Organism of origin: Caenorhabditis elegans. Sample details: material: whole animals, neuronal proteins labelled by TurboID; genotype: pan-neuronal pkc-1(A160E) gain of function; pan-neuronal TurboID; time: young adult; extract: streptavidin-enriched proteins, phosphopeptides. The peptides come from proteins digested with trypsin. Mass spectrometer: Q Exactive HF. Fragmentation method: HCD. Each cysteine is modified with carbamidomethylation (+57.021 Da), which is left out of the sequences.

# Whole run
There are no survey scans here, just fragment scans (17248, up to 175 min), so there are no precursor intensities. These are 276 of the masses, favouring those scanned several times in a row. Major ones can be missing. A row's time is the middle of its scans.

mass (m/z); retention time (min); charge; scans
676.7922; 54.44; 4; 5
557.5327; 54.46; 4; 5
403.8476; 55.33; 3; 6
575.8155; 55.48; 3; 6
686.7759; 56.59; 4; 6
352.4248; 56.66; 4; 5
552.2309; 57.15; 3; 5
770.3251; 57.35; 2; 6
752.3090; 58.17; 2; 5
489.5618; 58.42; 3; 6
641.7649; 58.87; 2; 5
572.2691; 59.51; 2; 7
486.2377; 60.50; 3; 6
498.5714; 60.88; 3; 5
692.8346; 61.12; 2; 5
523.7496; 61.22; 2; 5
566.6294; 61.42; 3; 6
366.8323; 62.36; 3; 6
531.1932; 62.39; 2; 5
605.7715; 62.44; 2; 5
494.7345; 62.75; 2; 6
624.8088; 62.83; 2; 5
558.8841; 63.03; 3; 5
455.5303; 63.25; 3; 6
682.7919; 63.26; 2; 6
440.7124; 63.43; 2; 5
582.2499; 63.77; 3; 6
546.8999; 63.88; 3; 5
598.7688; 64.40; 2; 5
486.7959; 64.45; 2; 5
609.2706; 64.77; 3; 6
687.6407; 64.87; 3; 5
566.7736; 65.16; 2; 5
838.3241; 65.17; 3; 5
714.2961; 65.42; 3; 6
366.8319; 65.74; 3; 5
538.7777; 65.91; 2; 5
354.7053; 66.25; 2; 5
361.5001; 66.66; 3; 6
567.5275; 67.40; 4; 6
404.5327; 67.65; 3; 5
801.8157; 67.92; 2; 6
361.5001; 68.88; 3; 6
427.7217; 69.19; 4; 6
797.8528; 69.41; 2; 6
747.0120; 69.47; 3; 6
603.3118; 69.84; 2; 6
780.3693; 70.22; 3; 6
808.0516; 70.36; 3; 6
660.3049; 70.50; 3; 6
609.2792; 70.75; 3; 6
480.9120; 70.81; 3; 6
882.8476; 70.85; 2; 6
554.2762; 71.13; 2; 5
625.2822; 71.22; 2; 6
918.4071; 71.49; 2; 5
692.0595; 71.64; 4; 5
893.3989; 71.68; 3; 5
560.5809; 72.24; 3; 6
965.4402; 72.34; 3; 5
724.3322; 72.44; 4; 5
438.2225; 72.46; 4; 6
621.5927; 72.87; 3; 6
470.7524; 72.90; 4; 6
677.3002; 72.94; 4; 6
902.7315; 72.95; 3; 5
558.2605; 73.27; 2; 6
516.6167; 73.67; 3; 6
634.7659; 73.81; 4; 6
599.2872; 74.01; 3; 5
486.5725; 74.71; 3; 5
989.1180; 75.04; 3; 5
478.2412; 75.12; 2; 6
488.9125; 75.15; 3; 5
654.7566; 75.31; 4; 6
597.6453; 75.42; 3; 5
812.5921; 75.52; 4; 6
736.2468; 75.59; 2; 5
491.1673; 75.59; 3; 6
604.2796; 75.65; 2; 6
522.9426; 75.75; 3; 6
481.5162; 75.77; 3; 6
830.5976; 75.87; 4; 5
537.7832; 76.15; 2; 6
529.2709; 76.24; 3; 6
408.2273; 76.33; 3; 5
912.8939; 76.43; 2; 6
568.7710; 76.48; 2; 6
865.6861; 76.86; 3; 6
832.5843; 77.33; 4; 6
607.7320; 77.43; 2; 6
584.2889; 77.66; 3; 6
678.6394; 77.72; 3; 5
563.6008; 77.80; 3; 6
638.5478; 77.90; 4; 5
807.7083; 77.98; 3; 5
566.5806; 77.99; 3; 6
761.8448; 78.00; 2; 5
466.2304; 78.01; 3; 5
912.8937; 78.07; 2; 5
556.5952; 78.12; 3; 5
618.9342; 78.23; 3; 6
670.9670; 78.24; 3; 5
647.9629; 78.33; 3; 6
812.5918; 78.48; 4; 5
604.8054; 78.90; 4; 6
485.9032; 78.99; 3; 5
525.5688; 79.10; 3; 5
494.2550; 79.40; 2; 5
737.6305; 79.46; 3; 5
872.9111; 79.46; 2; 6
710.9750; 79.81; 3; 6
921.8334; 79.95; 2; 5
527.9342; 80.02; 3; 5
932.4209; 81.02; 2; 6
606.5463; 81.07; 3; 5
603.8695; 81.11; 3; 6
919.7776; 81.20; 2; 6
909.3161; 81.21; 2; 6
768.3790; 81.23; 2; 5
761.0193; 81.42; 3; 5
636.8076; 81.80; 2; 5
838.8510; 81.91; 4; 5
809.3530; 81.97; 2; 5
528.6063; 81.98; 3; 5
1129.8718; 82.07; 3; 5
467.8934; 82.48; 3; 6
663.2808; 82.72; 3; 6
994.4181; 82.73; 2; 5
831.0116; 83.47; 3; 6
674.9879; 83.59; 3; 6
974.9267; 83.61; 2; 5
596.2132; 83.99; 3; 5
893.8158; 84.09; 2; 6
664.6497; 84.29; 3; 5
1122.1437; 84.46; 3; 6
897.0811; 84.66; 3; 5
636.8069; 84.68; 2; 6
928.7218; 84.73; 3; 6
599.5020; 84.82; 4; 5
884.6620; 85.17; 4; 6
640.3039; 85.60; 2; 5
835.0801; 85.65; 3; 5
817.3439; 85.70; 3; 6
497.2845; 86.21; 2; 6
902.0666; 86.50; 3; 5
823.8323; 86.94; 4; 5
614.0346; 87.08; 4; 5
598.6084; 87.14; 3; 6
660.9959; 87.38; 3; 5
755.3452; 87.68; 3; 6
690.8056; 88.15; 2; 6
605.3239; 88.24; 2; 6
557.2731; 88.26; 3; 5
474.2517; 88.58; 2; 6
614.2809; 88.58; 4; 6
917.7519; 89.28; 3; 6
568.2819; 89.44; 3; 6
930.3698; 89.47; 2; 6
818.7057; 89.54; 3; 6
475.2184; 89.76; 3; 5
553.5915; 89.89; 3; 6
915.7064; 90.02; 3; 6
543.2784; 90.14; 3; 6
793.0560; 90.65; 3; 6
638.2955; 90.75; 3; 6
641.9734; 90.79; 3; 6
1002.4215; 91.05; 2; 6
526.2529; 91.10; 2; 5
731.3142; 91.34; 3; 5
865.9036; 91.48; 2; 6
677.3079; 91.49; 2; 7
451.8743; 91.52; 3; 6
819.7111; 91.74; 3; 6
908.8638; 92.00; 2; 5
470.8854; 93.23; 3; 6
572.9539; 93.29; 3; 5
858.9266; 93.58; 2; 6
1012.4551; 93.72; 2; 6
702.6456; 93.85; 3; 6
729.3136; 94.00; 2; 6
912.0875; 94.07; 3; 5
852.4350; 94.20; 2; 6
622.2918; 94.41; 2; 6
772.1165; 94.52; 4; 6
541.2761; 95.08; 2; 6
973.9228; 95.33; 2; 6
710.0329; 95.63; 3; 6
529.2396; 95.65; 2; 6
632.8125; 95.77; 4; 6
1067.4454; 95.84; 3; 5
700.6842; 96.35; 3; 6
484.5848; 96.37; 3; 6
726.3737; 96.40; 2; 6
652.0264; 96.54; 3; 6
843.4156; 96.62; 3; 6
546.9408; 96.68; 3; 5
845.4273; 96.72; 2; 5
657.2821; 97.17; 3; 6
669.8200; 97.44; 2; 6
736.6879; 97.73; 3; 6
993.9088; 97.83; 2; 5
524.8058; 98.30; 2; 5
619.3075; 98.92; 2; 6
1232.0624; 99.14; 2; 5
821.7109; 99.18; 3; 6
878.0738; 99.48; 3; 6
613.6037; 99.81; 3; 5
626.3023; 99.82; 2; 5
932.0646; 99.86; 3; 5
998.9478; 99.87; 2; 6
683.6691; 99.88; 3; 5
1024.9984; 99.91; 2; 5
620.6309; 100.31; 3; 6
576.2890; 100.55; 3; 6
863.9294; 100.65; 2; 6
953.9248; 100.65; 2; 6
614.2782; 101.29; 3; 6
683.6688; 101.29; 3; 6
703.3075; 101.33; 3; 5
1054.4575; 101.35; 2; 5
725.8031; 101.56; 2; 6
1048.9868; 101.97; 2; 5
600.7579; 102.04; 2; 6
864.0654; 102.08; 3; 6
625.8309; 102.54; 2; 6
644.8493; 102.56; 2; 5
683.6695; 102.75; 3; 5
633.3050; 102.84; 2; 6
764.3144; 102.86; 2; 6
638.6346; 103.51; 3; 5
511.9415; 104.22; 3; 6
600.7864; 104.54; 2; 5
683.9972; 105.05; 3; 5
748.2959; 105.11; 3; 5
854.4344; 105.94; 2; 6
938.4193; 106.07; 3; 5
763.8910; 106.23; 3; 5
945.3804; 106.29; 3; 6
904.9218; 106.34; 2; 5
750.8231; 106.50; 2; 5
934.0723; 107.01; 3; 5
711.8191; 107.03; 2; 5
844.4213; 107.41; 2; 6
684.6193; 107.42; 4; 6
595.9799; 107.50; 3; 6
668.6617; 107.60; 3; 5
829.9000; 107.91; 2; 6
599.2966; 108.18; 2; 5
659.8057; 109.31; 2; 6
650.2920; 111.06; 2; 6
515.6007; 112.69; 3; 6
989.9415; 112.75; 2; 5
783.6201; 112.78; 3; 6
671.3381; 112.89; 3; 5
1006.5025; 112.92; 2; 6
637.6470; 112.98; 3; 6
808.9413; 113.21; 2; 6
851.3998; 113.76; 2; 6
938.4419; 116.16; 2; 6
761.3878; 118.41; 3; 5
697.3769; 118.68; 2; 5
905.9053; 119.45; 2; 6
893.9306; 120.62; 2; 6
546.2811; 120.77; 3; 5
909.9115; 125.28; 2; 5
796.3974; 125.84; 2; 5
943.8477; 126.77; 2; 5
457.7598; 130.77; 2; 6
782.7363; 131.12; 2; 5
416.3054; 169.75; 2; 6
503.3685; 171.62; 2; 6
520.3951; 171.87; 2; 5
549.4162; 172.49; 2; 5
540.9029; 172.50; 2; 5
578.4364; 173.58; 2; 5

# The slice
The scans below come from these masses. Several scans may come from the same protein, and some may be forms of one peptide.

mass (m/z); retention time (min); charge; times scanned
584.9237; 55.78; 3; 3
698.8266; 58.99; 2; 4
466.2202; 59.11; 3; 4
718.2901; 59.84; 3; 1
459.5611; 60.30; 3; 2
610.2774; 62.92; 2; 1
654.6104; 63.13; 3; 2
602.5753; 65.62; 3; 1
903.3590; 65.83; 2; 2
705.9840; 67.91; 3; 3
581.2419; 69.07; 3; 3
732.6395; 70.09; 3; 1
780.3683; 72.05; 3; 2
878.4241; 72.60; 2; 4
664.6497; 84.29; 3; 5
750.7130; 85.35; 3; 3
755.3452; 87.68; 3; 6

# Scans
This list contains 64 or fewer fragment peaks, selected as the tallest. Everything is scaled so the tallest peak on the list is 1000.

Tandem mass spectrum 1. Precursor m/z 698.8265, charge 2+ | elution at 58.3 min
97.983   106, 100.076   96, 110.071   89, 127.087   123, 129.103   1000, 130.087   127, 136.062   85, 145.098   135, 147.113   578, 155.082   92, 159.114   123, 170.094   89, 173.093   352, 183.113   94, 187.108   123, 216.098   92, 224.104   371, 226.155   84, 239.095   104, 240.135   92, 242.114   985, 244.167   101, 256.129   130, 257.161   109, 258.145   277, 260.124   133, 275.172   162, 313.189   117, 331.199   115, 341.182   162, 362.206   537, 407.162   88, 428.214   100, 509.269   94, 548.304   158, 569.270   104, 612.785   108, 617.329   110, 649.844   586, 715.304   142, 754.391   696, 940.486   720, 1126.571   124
Leading candidate: ATSVSVHS[Phospho]SVSQK
Est. probability: 95%
Peaks accounted for: 129.103 -> y1-H2O, 242.114 -> b3-H2O, 940.486 -> y9-H3PO4, 754.391 -> y7-H3PO4, 649.844 -> p-H3PO4++, 147.113 -> y1, 362.206 -> y3, 173.093 -> b2, 258.145 -> y2-NH3, 275.172 -> y2, 341.182 -> b4-H2O, 548.304 -> y5, 715.304 -> y6, 145.098 -> a2, 260.124 -> b3, 130.087 -> y1-NH3, 187.108 -> int SV, 159.114 -> int SV-CO, 617.329 -> y6-H3PO4, 257.161 -> y2-H2O, 612.785 -> y11++, 569.270 -> y10++, 428.214 -> b5-H2O, 155.082 -> b2-H2O, 216.098 -> int SQ, 110.071 -> immonium H

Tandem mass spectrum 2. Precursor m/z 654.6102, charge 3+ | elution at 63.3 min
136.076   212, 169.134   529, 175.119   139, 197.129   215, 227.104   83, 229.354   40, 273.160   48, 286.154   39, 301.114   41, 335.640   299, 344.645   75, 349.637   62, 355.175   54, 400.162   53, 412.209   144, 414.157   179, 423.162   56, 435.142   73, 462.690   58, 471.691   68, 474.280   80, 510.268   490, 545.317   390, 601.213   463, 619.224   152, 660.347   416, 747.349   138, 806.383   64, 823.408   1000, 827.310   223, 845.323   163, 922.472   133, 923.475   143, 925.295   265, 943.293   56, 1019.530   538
Leading candidate: ERS[Phospho]PS[Phospho]PEPVYDANGKR
Est. probability: 99%
Peaks accounted for: 823.408 -> y7, 1019.530 -> y9, 169.134 -> int PV-CO, 510.268 -> y9++, 660.347 -> y6, 545.317 -> y5, 925.295 -> b7-H2O, 197.129 -> int PV, 136.076 -> immonium Y, 845.323 -> b7-H3PO4, 619.224 -> b5-H3PO4, 412.209 -> y7++, 923.475 -> y8 M+1, 175.119 -> y1, 922.472 -> y8, 227.104 -> int PE, 474.280 -> y4, 435.142 -> b3-H2O, 471.691 -> b8-H3PO4++, 806.383 -> y7-NH3, 943.293 -> b7, 423.162 -> b7-H3PO4++, 355.175 -> b3-H3PO4, 273.160 -> y5++, 301.114 -> int DAN, 286.154 -> b2

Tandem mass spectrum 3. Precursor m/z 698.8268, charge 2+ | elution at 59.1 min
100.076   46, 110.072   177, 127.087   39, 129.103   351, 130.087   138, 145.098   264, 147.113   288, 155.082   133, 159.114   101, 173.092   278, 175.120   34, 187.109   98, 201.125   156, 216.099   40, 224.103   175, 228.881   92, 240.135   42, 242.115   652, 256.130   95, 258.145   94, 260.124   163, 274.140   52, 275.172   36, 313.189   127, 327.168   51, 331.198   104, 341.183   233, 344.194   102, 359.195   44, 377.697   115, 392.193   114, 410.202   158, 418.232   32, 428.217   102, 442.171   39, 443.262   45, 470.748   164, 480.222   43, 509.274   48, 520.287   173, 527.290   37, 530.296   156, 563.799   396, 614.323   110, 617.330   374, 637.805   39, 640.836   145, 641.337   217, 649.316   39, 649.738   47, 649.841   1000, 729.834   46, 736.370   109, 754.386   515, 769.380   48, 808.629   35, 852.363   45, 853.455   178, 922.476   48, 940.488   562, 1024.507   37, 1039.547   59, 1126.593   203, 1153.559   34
The same precursor as scan 1. A modification may sit on another residue here, which would move the fragments between the two sites. The peaks in common include that scan's b2, b3, y1 and y2.
Leading candidate: ATSVSVHSSVS[Phospho]QK
Est. probability: 95%
Peaks accounted for: 649.841 -> p-H3PO4++, 242.115 -> b3-H2O, 940.488 -> y9-H3PO4, 754.386 -> y7-H3PO4, 563.799 -> y11-H3PO4++, 617.330 -> y6-H3PO4, 129.103 -> y1-H2O, 147.113 -> y1, 173.092 -> b2, 145.098 -> a2, 341.183 -> b4-H2O, 1126.593 -> y11-H3PO4, 853.455 -> y8-H3PO4, 110.072 -> immonium H, 520.287 -> y10-H3PO4++, 470.748 -> y9-H3PO4++, 260.124 -> b3, 530.296 -> y5-H3PO4, 130.087 -> y1-NH3, 155.082 -> b2-H2O, 377.697 -> y7-H3PO4++, 614.323 -> y12-H3PO4++, 331.198 -> a4, 428.217 -> b5-H2O, 344.194 -> y3-H3PO4, 159.114 -> int SV-CO, 187.109 -> int SV, 256.130 -> int SVS-H2O, 258.145 -> y2-NH3, 1039.547 -> y10-H3PO4, 274.140 -> int SVS, 769.380 -> b8, 852.363 -> y7, 443.262 -> y4-H3PO4, 359.195 -> b4, 442.171 -> y3, 1024.507 -> b11-H3PO4, 275.172 -> y2

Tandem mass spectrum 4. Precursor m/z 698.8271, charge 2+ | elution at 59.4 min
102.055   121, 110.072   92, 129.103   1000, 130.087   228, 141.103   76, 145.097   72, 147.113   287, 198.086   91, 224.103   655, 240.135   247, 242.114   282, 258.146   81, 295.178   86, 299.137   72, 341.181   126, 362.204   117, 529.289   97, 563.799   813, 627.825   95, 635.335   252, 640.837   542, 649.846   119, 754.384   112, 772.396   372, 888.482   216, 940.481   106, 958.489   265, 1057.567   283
Leading candidate: ATS[Phospho]VSVHSSVSQK
Est. probability: 98%
Peaks accounted for: 129.103 -> y1-H2O, 563.799 -> y11-H3PO4++, 772.396 -> y7, 147.113 -> y1, 1057.567 -> y10, 242.114 -> b3-H3PO4, 958.489 -> y9, 635.335 -> y6, 130.087 -> y1-NH3, 341.181 -> b4-H3PO4, 649.846 -> p-H3PO4++, 362.204 -> y3, 754.384 -> y7-H2O, 940.481 -> y9-H2O, 529.289 -> y10++, 110.072 -> immonium H, 258.146 -> y2-NH3, 145.097 -> a2

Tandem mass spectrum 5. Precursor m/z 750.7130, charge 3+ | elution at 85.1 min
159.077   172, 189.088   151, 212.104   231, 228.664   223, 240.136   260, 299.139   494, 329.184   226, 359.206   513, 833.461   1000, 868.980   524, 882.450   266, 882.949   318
Leading candidate: ASASVAPGLQSSASAAVIRS[Phospho]PSR
Est. probability: 40%
Could also be: ASASVAPGLQSSAS[Phospho]AAVIRSPSR [5%]; ASASVAPGLQSS[Phospho]ASAAVIRSPSR [5%]; ASASVAPGLQS[Phospho]SASAAVIRSPSR [5%]
Localization is not certain.
Peaks accounted for under the best match: 833.461 -> y17-H3PO4++, 868.980 -> y18-H3PO4++, 359.206 -> y3, 299.139 -> b4-H2O, 882.450 -> b10, 212.104 -> b3-H2O, 329.184 -> int LQS, 159.077 -> b2

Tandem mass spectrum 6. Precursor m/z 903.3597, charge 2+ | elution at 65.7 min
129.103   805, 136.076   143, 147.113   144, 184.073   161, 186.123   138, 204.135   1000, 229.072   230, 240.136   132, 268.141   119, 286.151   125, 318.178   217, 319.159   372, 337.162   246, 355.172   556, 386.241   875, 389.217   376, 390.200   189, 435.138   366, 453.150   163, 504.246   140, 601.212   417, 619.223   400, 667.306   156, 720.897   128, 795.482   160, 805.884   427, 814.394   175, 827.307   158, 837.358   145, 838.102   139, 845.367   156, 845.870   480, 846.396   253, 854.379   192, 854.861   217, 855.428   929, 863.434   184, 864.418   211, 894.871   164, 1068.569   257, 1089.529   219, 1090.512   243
Relative to scan 2, the neutral mass is about 156.10 Da lighter. The peaks in common include scan 2's b2. Shifted by that mass: scan 2's y4 to 318.178 (y3 here), y5 to 389.217 (y4 here), y6 to 504.246 (y5 here), y7 to 667.306 (y6 here), y9 to 863.434 (y8 here).
Leading candidate: ERS[Phospho]PS[Phospho]PEPVYDANGK
Est. probability: 99%
Peaks accounted for: 204.135 -> y2, 129.103 -> y1-H2O, 355.172 -> b3-H3PO4, 619.223 -> b5-H3PO4, 389.217 -> y4, 435.138 -> b3-H2O, 846.396 -> y8-NH3, 1089.529 -> y10, 318.178 -> y3, 854.379 -> p-H3PO4++, 863.434 -> y8, 453.150 -> b3, 667.306 -> y6, 147.113 -> y1, 136.076 -> immonium Y, 504.246 -> y5, 186.123 -> y2-H2O, 286.151 -> b2, 268.141 -> b2-H2O

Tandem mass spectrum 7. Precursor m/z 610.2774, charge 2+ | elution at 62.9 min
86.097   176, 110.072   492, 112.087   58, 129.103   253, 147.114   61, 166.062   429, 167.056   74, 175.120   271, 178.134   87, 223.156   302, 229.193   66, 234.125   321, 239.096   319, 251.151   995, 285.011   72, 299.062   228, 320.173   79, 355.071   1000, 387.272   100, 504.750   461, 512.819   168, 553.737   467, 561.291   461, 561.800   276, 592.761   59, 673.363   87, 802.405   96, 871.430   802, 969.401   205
Leading candidate: LHS[Phospho]ENGDLVR
Est. probability: 99%
Peaks accounted for: 251.151 -> b2, 871.430 -> y8-H3PO4, 110.072 -> immonium H, 553.737 -> y9++, 504.750 -> y9-H3PO4++, 561.291 -> p-H3PO4++, 223.156 -> a2, 175.120 -> y1, 969.401 -> y8, 86.097 -> immonium L/I, 387.272 -> y3, 802.405 -> y7, 673.363 -> y6, 320.173 -> b3-H3PO4, 112.087 -> immonium R-NH3

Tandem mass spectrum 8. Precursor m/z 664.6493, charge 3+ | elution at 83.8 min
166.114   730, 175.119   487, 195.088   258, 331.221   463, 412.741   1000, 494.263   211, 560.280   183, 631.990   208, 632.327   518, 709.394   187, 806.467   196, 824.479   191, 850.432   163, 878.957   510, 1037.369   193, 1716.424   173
Leading candidate: HGS[Phospho]VDYSQTLPPAIDRR
Est. probability: 60%
Could also be: HGSVDYS[Phospho]QTLPPAIDRR [20%]; HGSVDYSQT[Phospho]LPPAIDRR [10%]
Localization is not certain.
Peaks accounted for under the best match: 412.741 -> y7++, 166.114 -> y2++, 878.957 -> y16-H3PO4++, 175.119 -> y1, 331.221 -> y2, 195.088 -> b2, 494.263 -> int PPAID, 631.990 -> p-H3PO4+++, 806.467 -> y7-H2O, 1037.369 -> b9-H2O, 824.479 -> y7

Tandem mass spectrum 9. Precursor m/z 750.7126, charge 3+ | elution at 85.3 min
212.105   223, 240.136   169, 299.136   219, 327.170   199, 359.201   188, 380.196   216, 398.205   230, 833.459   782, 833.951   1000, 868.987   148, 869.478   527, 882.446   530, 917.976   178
Leading candidate: ASASVAPGLQSSASAAVIRS[Phospho]PSR
Est. probability: 20%
Could also be: ASASVAPGLQSSAS[Phospho]AAVIRSPSR [10%]; ASASVAPGLQSS[Phospho]ASAAVIRSPSR [10%]; ASASVAPGLQS[Phospho]SASAAVIRSPSR [10%]
Localization is not certain.
Peaks accounted for under the best match: 833.459 -> y17-H3PO4++, 882.446 -> y17++, 398.205 -> b5-H2O, 212.105 -> b3-H2O, 299.136 -> b4-H2O, 359.201 -> y3, 917.976 -> y18++, 868.987 -> y18-H3PO4++

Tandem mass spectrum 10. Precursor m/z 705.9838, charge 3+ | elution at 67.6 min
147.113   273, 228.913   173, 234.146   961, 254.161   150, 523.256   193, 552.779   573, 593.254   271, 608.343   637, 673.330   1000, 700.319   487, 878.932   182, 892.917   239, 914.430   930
Leading candidate: RPTVDTEDQRS[Phospho]EVSAMSK
Est. probability: 80%
Could also be: RPTVDTEDQRSEVS[Phospho]AMSK [10%]
Localization is not certain.
Peaks accounted for under the best match: 673.330 -> p-H3PO4+++, 234.146 -> y2, 914.430 -> b8, 552.779 -> y10-H3PO4++, 700.319 -> p-NH3+++, 147.113 -> y1, 593.254 -> y10-NH3++, 892.917 -> b16-H3PO4++, 523.256 -> y5, 254.161 -> b2

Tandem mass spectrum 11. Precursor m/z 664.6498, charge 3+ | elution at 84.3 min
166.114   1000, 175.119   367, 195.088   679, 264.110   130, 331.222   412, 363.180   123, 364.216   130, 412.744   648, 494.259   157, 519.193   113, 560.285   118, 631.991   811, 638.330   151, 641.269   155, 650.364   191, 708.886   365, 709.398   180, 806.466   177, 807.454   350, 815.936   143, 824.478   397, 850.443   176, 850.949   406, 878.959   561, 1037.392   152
Leading candidate: HGS[Phospho]VDYSQTLPPAIDRR
Est. probability: 99%
Peaks accounted for: 166.114 -> y2++, 631.991 -> p-H3PO4+++, 195.088 -> b2, 412.744 -> y7++, 878.959 -> y16-H3PO4++, 331.222 -> y2, 824.478 -> y7, 175.119 -> y1, 708.886 -> y12++, 807.454 -> y7-NH3, 650.364 -> int PPAIDR, 806.466 -> y7-H2O, 850.443 -> y15-H3PO4++, 494.259 -> int PPAID, 641.269 -> b6-H3PO4, 815.936 -> y14++, 364.216 -> y6++, 264.110 -> b3-H3PO4, 363.180 -> b4-H3PO4, 519.193 -> b9-H2O++

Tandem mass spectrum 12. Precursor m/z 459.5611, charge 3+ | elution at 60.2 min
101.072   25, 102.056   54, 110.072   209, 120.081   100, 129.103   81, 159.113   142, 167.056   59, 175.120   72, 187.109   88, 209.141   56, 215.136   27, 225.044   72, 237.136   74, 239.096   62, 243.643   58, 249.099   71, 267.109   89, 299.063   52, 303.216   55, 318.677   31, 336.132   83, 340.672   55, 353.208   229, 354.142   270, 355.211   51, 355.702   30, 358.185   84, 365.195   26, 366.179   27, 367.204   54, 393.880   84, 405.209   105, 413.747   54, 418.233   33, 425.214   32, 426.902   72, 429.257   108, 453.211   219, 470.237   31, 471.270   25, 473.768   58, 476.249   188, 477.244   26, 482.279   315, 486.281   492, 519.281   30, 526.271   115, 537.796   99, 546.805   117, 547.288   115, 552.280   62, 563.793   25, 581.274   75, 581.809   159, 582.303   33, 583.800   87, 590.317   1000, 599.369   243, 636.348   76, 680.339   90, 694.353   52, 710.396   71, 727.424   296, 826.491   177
Leading candidate: VSEHVQLGGS[Phospho]RK
Est. probability: 99%
Peaks accounted for: 590.317 -> y11-H3PO4++, 486.281 -> y5-H3PO4, 482.279 -> y9-H3PO4++, 727.424 -> y7-H3PO4, 354.142 -> int SEH, 599.369 -> y6-H3PO4, 453.211 -> b4, 110.072 -> immonium H, 826.491 -> y8-H3PO4, 159.113 -> a2, 546.805 -> y10-H3PO4++, 429.257 -> y4-H3PO4, 680.339 -> b6, 267.109 -> int EH, 187.109 -> b2, 336.132 -> int SEH-H2O, 129.103 -> y1-H2O, 237.136 -> int HV, 426.902 -> p-H3PO4+++, 249.099 -> int EH-H2O, 552.280 -> b5, 243.643 -> y5-H3PO4++, 209.141 -> int HV-CO, 340.672 -> b6++, 303.216 -> y2, 102.056 -> immonium E, 413.747 -> y8-H3PO4++, 425.214 -> a4, 215.136 -> y4-H3PO4++, 366.179 -> int EHV, 365.195 -> int HVQ, 101.072 -> immonium Q

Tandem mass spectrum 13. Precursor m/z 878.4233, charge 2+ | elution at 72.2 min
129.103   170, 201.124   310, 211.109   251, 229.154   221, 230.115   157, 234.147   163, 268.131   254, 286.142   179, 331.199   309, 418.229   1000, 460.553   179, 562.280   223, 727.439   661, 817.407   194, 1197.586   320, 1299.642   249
Leading candidate: EVGATTSTTT[Phospho]PIVSPSK
Est. probability: 35%
Could also be: EVGATTST[Phospho]TTPIVSPSK [20%]; EVGATTS[Phospho]TTTPIVSPSK [20%]; EVGATTSTT[Phospho]TPIVSPSK [15%]
Localization is not certain.
Peaks accounted for under the best match: 418.229 -> y4, 727.439 -> y7, 1197.586 -> y11, 201.124 -> a2, 331.199 -> y3, 268.131 -> b3-H2O, 211.109 -> b2-H2O, 286.142 -> b3, 129.103 -> y1-H2O, 234.147 -> y2, 230.115 -> int GAT

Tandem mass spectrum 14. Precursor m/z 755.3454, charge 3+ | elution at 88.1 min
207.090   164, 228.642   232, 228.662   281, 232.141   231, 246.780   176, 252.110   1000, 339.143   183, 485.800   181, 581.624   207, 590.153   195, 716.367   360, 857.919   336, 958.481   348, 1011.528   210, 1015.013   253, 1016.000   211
Leading candidate: HNSISAGS[Phospho]PLNNDRNVFEGR
Est. probability: 65%
Could also be: HNSIS[Phospho]AGSPLNNDRNVFEGR [25%]
Localization is not certain.
Peaks accounted for under the best match: 252.110 -> b2, 857.919 -> y16-H3PO4++, 1015.013 -> y19-H3PO4++, 232.141 -> y2, 339.143 -> b3

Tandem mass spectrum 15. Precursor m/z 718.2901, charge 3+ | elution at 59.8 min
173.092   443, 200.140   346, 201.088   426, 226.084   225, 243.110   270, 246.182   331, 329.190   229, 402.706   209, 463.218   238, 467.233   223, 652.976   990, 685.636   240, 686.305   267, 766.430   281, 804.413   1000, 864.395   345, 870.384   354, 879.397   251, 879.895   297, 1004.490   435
Leading candidate: AKEEET[Phospho]AT[Phospho]EAEGDEKEVK
Est. probability: 90%
Peaks accounted for: 804.413 -> y7, 1004.490 -> y9, 200.140 -> b2, 246.182 -> y2, 685.636 -> p-H3PO4+++, 467.233 -> y8++, 402.706 -> y7++

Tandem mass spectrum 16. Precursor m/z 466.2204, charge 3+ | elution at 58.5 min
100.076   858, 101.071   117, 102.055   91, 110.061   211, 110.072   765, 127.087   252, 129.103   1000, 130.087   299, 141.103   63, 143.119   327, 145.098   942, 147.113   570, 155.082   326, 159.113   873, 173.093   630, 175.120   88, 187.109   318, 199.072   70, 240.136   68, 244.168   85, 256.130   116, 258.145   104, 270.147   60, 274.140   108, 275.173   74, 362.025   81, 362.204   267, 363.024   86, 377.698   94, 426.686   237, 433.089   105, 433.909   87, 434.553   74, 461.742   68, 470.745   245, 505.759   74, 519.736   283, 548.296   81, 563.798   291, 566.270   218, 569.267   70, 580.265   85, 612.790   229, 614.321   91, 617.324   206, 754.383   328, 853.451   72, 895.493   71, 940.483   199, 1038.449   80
The same neutral mass as scan 3, at another charge. A modification may sit on another residue here, which would move the fragments between the two sites. Shared peaks include that scan's b2, y1 and y2.
Leading candidate: ATSVSVHS[Phospho]SVSQK
Est. probability: 70%
Could also be: ATSVSVHSS[Phospho]VSQK [25%]
Localization is not certain.
Peaks accounted for under the best match: 129.103 -> y1-H2O, 145.098 -> a2, 159.113 -> int SV-CO, 110.072 -> immonium H, 173.093 -> b2, 147.113 -> y1, 754.383 -> y7-H3PO4, 155.082 -> b2-H2O, 187.109 -> int SV, 130.087 -> y1-NH3, 563.798 -> y11-H3PO4++, 519.736 -> y9++, 362.204 -> y3, 470.745 -> y9-H3PO4++, 426.686 -> y7++, 612.790 -> y11++, 617.324 -> y6-H3PO4, 940.483 -> y9-H3PO4, 101.071 -> immonium Q, 256.130 -> int SVS-H2O, 274.140 -> int SVS, 258.145 -> y2-NH3, 377.698 -> y7-H3PO4++, 614.321 -> y12-H3PO4++, 275.173 -> y2, 853.451 -> y8-H3PO4, 569.267 -> y10++

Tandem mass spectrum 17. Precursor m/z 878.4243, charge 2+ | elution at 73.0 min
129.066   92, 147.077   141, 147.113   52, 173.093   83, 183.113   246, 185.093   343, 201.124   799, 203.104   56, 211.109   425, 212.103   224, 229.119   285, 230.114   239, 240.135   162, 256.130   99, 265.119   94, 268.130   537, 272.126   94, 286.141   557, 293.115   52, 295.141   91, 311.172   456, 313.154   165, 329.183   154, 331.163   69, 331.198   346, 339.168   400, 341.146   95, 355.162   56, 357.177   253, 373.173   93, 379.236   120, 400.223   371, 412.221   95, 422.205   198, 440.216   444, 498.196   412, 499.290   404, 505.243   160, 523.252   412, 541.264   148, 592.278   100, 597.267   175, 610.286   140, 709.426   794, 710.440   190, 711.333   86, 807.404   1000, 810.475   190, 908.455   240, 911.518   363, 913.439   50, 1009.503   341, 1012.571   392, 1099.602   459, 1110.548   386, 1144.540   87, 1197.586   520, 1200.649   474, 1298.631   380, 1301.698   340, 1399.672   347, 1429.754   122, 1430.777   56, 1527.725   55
Leading candidate: EVGATTSTTTPIVS[Phospho]PSK
Est. probability: 90%
Could also be: EVGATTSTTTPIVSPS[Phospho]K [10%]
Localization is not certain.
Peaks accounted for under the best match: 807.404 -> y7, 201.124 -> a2, 709.426 -> y7-H3PO4, 286.141 -> b3, 268.130 -> b3-H2O, 1197.586 -> y11, 1200.649 -> y12-H3PO4, 1099.602 -> y11-H3PO4, 440.216 -> b5-H2O, 211.109 -> b2-H2O, 498.196 -> y4, 499.290 -> y5-H3PO4, 339.168 -> b4-H2O, 1012.571 -> y10-H3PO4, 1110.548 -> y10, 1298.631 -> y12, 400.223 -> y4-H3PO4, 911.518 -> y9-H3PO4, 1399.672 -> y13, 331.198 -> y3, 185.093 -> int PS, 1009.503 -> y9, 1301.698 -> y13-H3PO4, 229.119 -> b2, 357.177 -> b4, 908.455 -> y8, 230.114 -> int GAT, 212.103 -> int GAT-H2O, 810.475 -> y8-H3PO4, 597.267 -> y5, 329.183 -> a4, 541.264 -> b6-H2O, 1429.754 -> y15-H3PO4, 129.066 -> int GA, 173.093 -> int AT, 331.163 -> int GATT, 203.104 -> int TT, 1527.725 -> y15, 147.113 -> y1

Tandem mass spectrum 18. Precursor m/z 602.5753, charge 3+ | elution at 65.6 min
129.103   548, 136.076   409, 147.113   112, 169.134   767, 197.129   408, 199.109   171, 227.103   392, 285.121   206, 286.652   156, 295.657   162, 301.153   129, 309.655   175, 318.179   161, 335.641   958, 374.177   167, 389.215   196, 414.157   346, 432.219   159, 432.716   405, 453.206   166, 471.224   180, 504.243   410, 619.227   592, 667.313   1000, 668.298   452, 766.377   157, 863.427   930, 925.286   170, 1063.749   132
Same neutral mass as scan 6, in a different charge state and at about the same time. The peaks in common include that scan's y1, y3, y4, y5, y6 and y8.
Leading candidate: ERS[Phospho]PS[Phospho]PEPVYDANGK
Est. probability: 99%
Peaks accounted for: 667.313 -> y6, 863.427 -> y8, 169.134 -> int PV-CO, 619.227 -> b5-H3PO4, 129.103 -> y1-H2O, 504.243 -> y5, 136.076 -> immonium Y, 197.129 -> int PV, 227.103 -> int PE, 389.215 -> y4, 199.109 -> int PE-CO, 925.286 -> b7-H2O, 318.179 -> y3, 432.219 -> y8++, 766.377 -> y7, 301.153 -> y3-NH3, 147.113 -> y1

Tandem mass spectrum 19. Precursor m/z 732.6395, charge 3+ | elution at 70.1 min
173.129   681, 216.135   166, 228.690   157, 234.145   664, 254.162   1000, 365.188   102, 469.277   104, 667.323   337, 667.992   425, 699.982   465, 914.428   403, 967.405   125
Leading candidate: RPTVDTEDQRS[Phospho]EVS[Phospho]AMSK
Est. probability: 45%
Peaks accounted for: 254.162 -> b2, 234.145 -> y2, 699.982 -> p-H3PO4+++, 914.428 -> b8, 216.135 -> y2-H2O, 365.188 -> y3

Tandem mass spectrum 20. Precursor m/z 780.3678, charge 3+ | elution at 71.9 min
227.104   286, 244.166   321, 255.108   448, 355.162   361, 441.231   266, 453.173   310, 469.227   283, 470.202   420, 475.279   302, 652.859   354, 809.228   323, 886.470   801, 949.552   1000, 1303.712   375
Leading candidate: S[Phospho]ANNTPELEPGAEPPQKSPAPK
Est. probability: 45%
Could also be: SANNT[Phospho]PELEPGAEPPQKSPAPK [15%]
Localization is not certain.
Peaks accounted for under the best match: 949.552 -> y9, 886.470 -> y17++, 255.108 -> b3-H3PO4, 470.202 -> b5-H3PO4, 1303.712 -> y13, 355.162 -> int EPGA, 244.166 -> y2, 475.279 -> y9++, 227.104 -> int PE

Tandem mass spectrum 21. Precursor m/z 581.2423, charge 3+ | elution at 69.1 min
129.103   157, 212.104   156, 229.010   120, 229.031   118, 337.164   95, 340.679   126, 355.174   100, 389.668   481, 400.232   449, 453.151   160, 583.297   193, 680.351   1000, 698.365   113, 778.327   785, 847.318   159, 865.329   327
Leading candidate: ERS[Phospho]PPSMVPNS[Phospho]PQR
Est. probability: 90%
Peaks accounted for: 680.351 -> y6-H3PO4, 778.327 -> y6, 389.668 -> y6++, 400.232 -> y3, 865.329 -> b7, 583.297 -> y5-H3PO4, 453.151 -> b3, 847.318 -> b7-H2O, 212.104 -> int PN, 340.679 -> y6-H3PO4++, 355.174 -> b3-H3PO4

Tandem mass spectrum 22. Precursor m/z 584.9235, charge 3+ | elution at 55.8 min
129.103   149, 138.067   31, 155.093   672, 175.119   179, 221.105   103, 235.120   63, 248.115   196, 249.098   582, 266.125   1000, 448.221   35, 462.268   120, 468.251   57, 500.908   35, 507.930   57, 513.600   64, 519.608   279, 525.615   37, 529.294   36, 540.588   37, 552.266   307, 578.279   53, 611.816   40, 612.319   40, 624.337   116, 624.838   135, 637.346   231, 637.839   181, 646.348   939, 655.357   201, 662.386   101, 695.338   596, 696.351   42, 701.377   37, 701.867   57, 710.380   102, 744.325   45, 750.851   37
Leading candidate: HQPHS[Phospho]RTS[Phospho]TVSTVR
Est. probability: 45%
Could also be: HQPHSRT[Phospho]S[Phospho]TVSTVR [20%]; HQPHS[Phospho]RT[Phospho]STVSTVR [20%]
Localization is not certain.
Peaks accounted for under the best match: 266.125 -> b2, 695.338 -> y12-H3PO4++, 249.098 -> b2-NH3, 552.266 -> p-H3PO4+++, 248.115 -> b2-H2O, 175.119 -> y1, 462.268 -> y4, 662.386 -> y6, 235.120 -> int PH, 578.279 -> y10-H3PO4++, 744.325 -> y12++

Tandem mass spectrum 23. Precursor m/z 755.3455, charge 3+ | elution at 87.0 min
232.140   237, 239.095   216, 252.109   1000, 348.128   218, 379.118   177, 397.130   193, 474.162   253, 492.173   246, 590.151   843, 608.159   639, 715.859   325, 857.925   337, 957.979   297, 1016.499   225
Leading candidate: HNSISAGS[Phospho]PLNNDRNVFEGR
Est. probability: 45%
Could also be: HNSIS[Phospho]AGSPLNNDRNVFEGR [10%]
Localization is not certain.
Peaks accounted for under the best match: 252.109 -> b2, 857.925 -> y16-H3PO4++, 715.859 -> y12++, 957.979 -> y18-H3PO4++, 232.140 -> y2

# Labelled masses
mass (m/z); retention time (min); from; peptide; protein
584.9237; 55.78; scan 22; HQPHS[Phospho]RTS[Phospho]TVSTVR (site uncertain); hpo-34
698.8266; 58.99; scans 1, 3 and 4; ATS[Phospho]VSVHSSVSQK; hpo-34
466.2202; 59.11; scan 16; ATSVSVHS[Phospho]SVSQK (site uncertain); hpo-34
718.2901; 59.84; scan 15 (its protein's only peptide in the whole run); AKEEET[Phospho]AT[Phospho]EAEGDEKEVK; sec-62 (rests on one peptide)
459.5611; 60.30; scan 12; VSEHVQLGGS[Phospho]RK; hpo-34
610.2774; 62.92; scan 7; LHS[Phospho]ENGDLVR; unc-54
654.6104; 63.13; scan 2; ERS[Phospho]PS[Phospho]PEPVYDANGKR; sfa-1
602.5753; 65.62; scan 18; ERS[Phospho]PS[Phospho]PEPVYDANGK; sfa-1
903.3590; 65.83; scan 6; ERS[Phospho]PS[Phospho]PEPVYDANGK; sfa-1
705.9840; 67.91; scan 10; RPTVDTEDQRS[Phospho]EVSAMSK (site uncertain); hpo-34
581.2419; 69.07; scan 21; ERS[Phospho]PPSMVPNS[Phospho]PQR; sfa-1
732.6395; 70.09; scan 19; RPTVDTEDQRS[Phospho]EVS[Phospho]AMSK (only a guess); hpo-34, if the peptide is right
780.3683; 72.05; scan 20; S[Phospho]ANNTPELEPGAEPPQKSPAPK (only a guess); itsn-1, if the peptide is right
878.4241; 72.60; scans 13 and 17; EVGATTSTTTPIVS[Phospho]PSK (site uncertain); itsn-1
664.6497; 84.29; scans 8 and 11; HGS[Phospho]VDYSQTLPPAIDRR; itsn-1
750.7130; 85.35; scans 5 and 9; ASASVAPGLQSSASAAVIRS[Phospho]PSR (only a guess); unc-54, if the peptide is right
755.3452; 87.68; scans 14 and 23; HNSISAGS[Phospho]PLNNDRNVFEGR (site uncertain); itsn-1

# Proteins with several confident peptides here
- Scans 1, 3, 4, 10, 12, 16 and 22: 4 peptides of Protein kinase domain-containing protein (hpo-34, Q93637). These scans cover residues 77-107, 531-542 and 576-589 of its 772 residues. Scan 19 may belong here too.
- Scans 2, 6, 18 and 21: 3 peptides of Branchpoint-bridging protein (sfa-1, G5EF97). These scans cover residues 134-147 and 245-260 of its 699 residues.
- Scans 8, 11, 13, 14 and 17: 3 peptides of Intersectin-1 (itsn-1, A0A0K3AS36). These scans cover residues 109-125, 146-165 and 838-854 of its 1087 residues. Scans 20 and 23 may belong here too.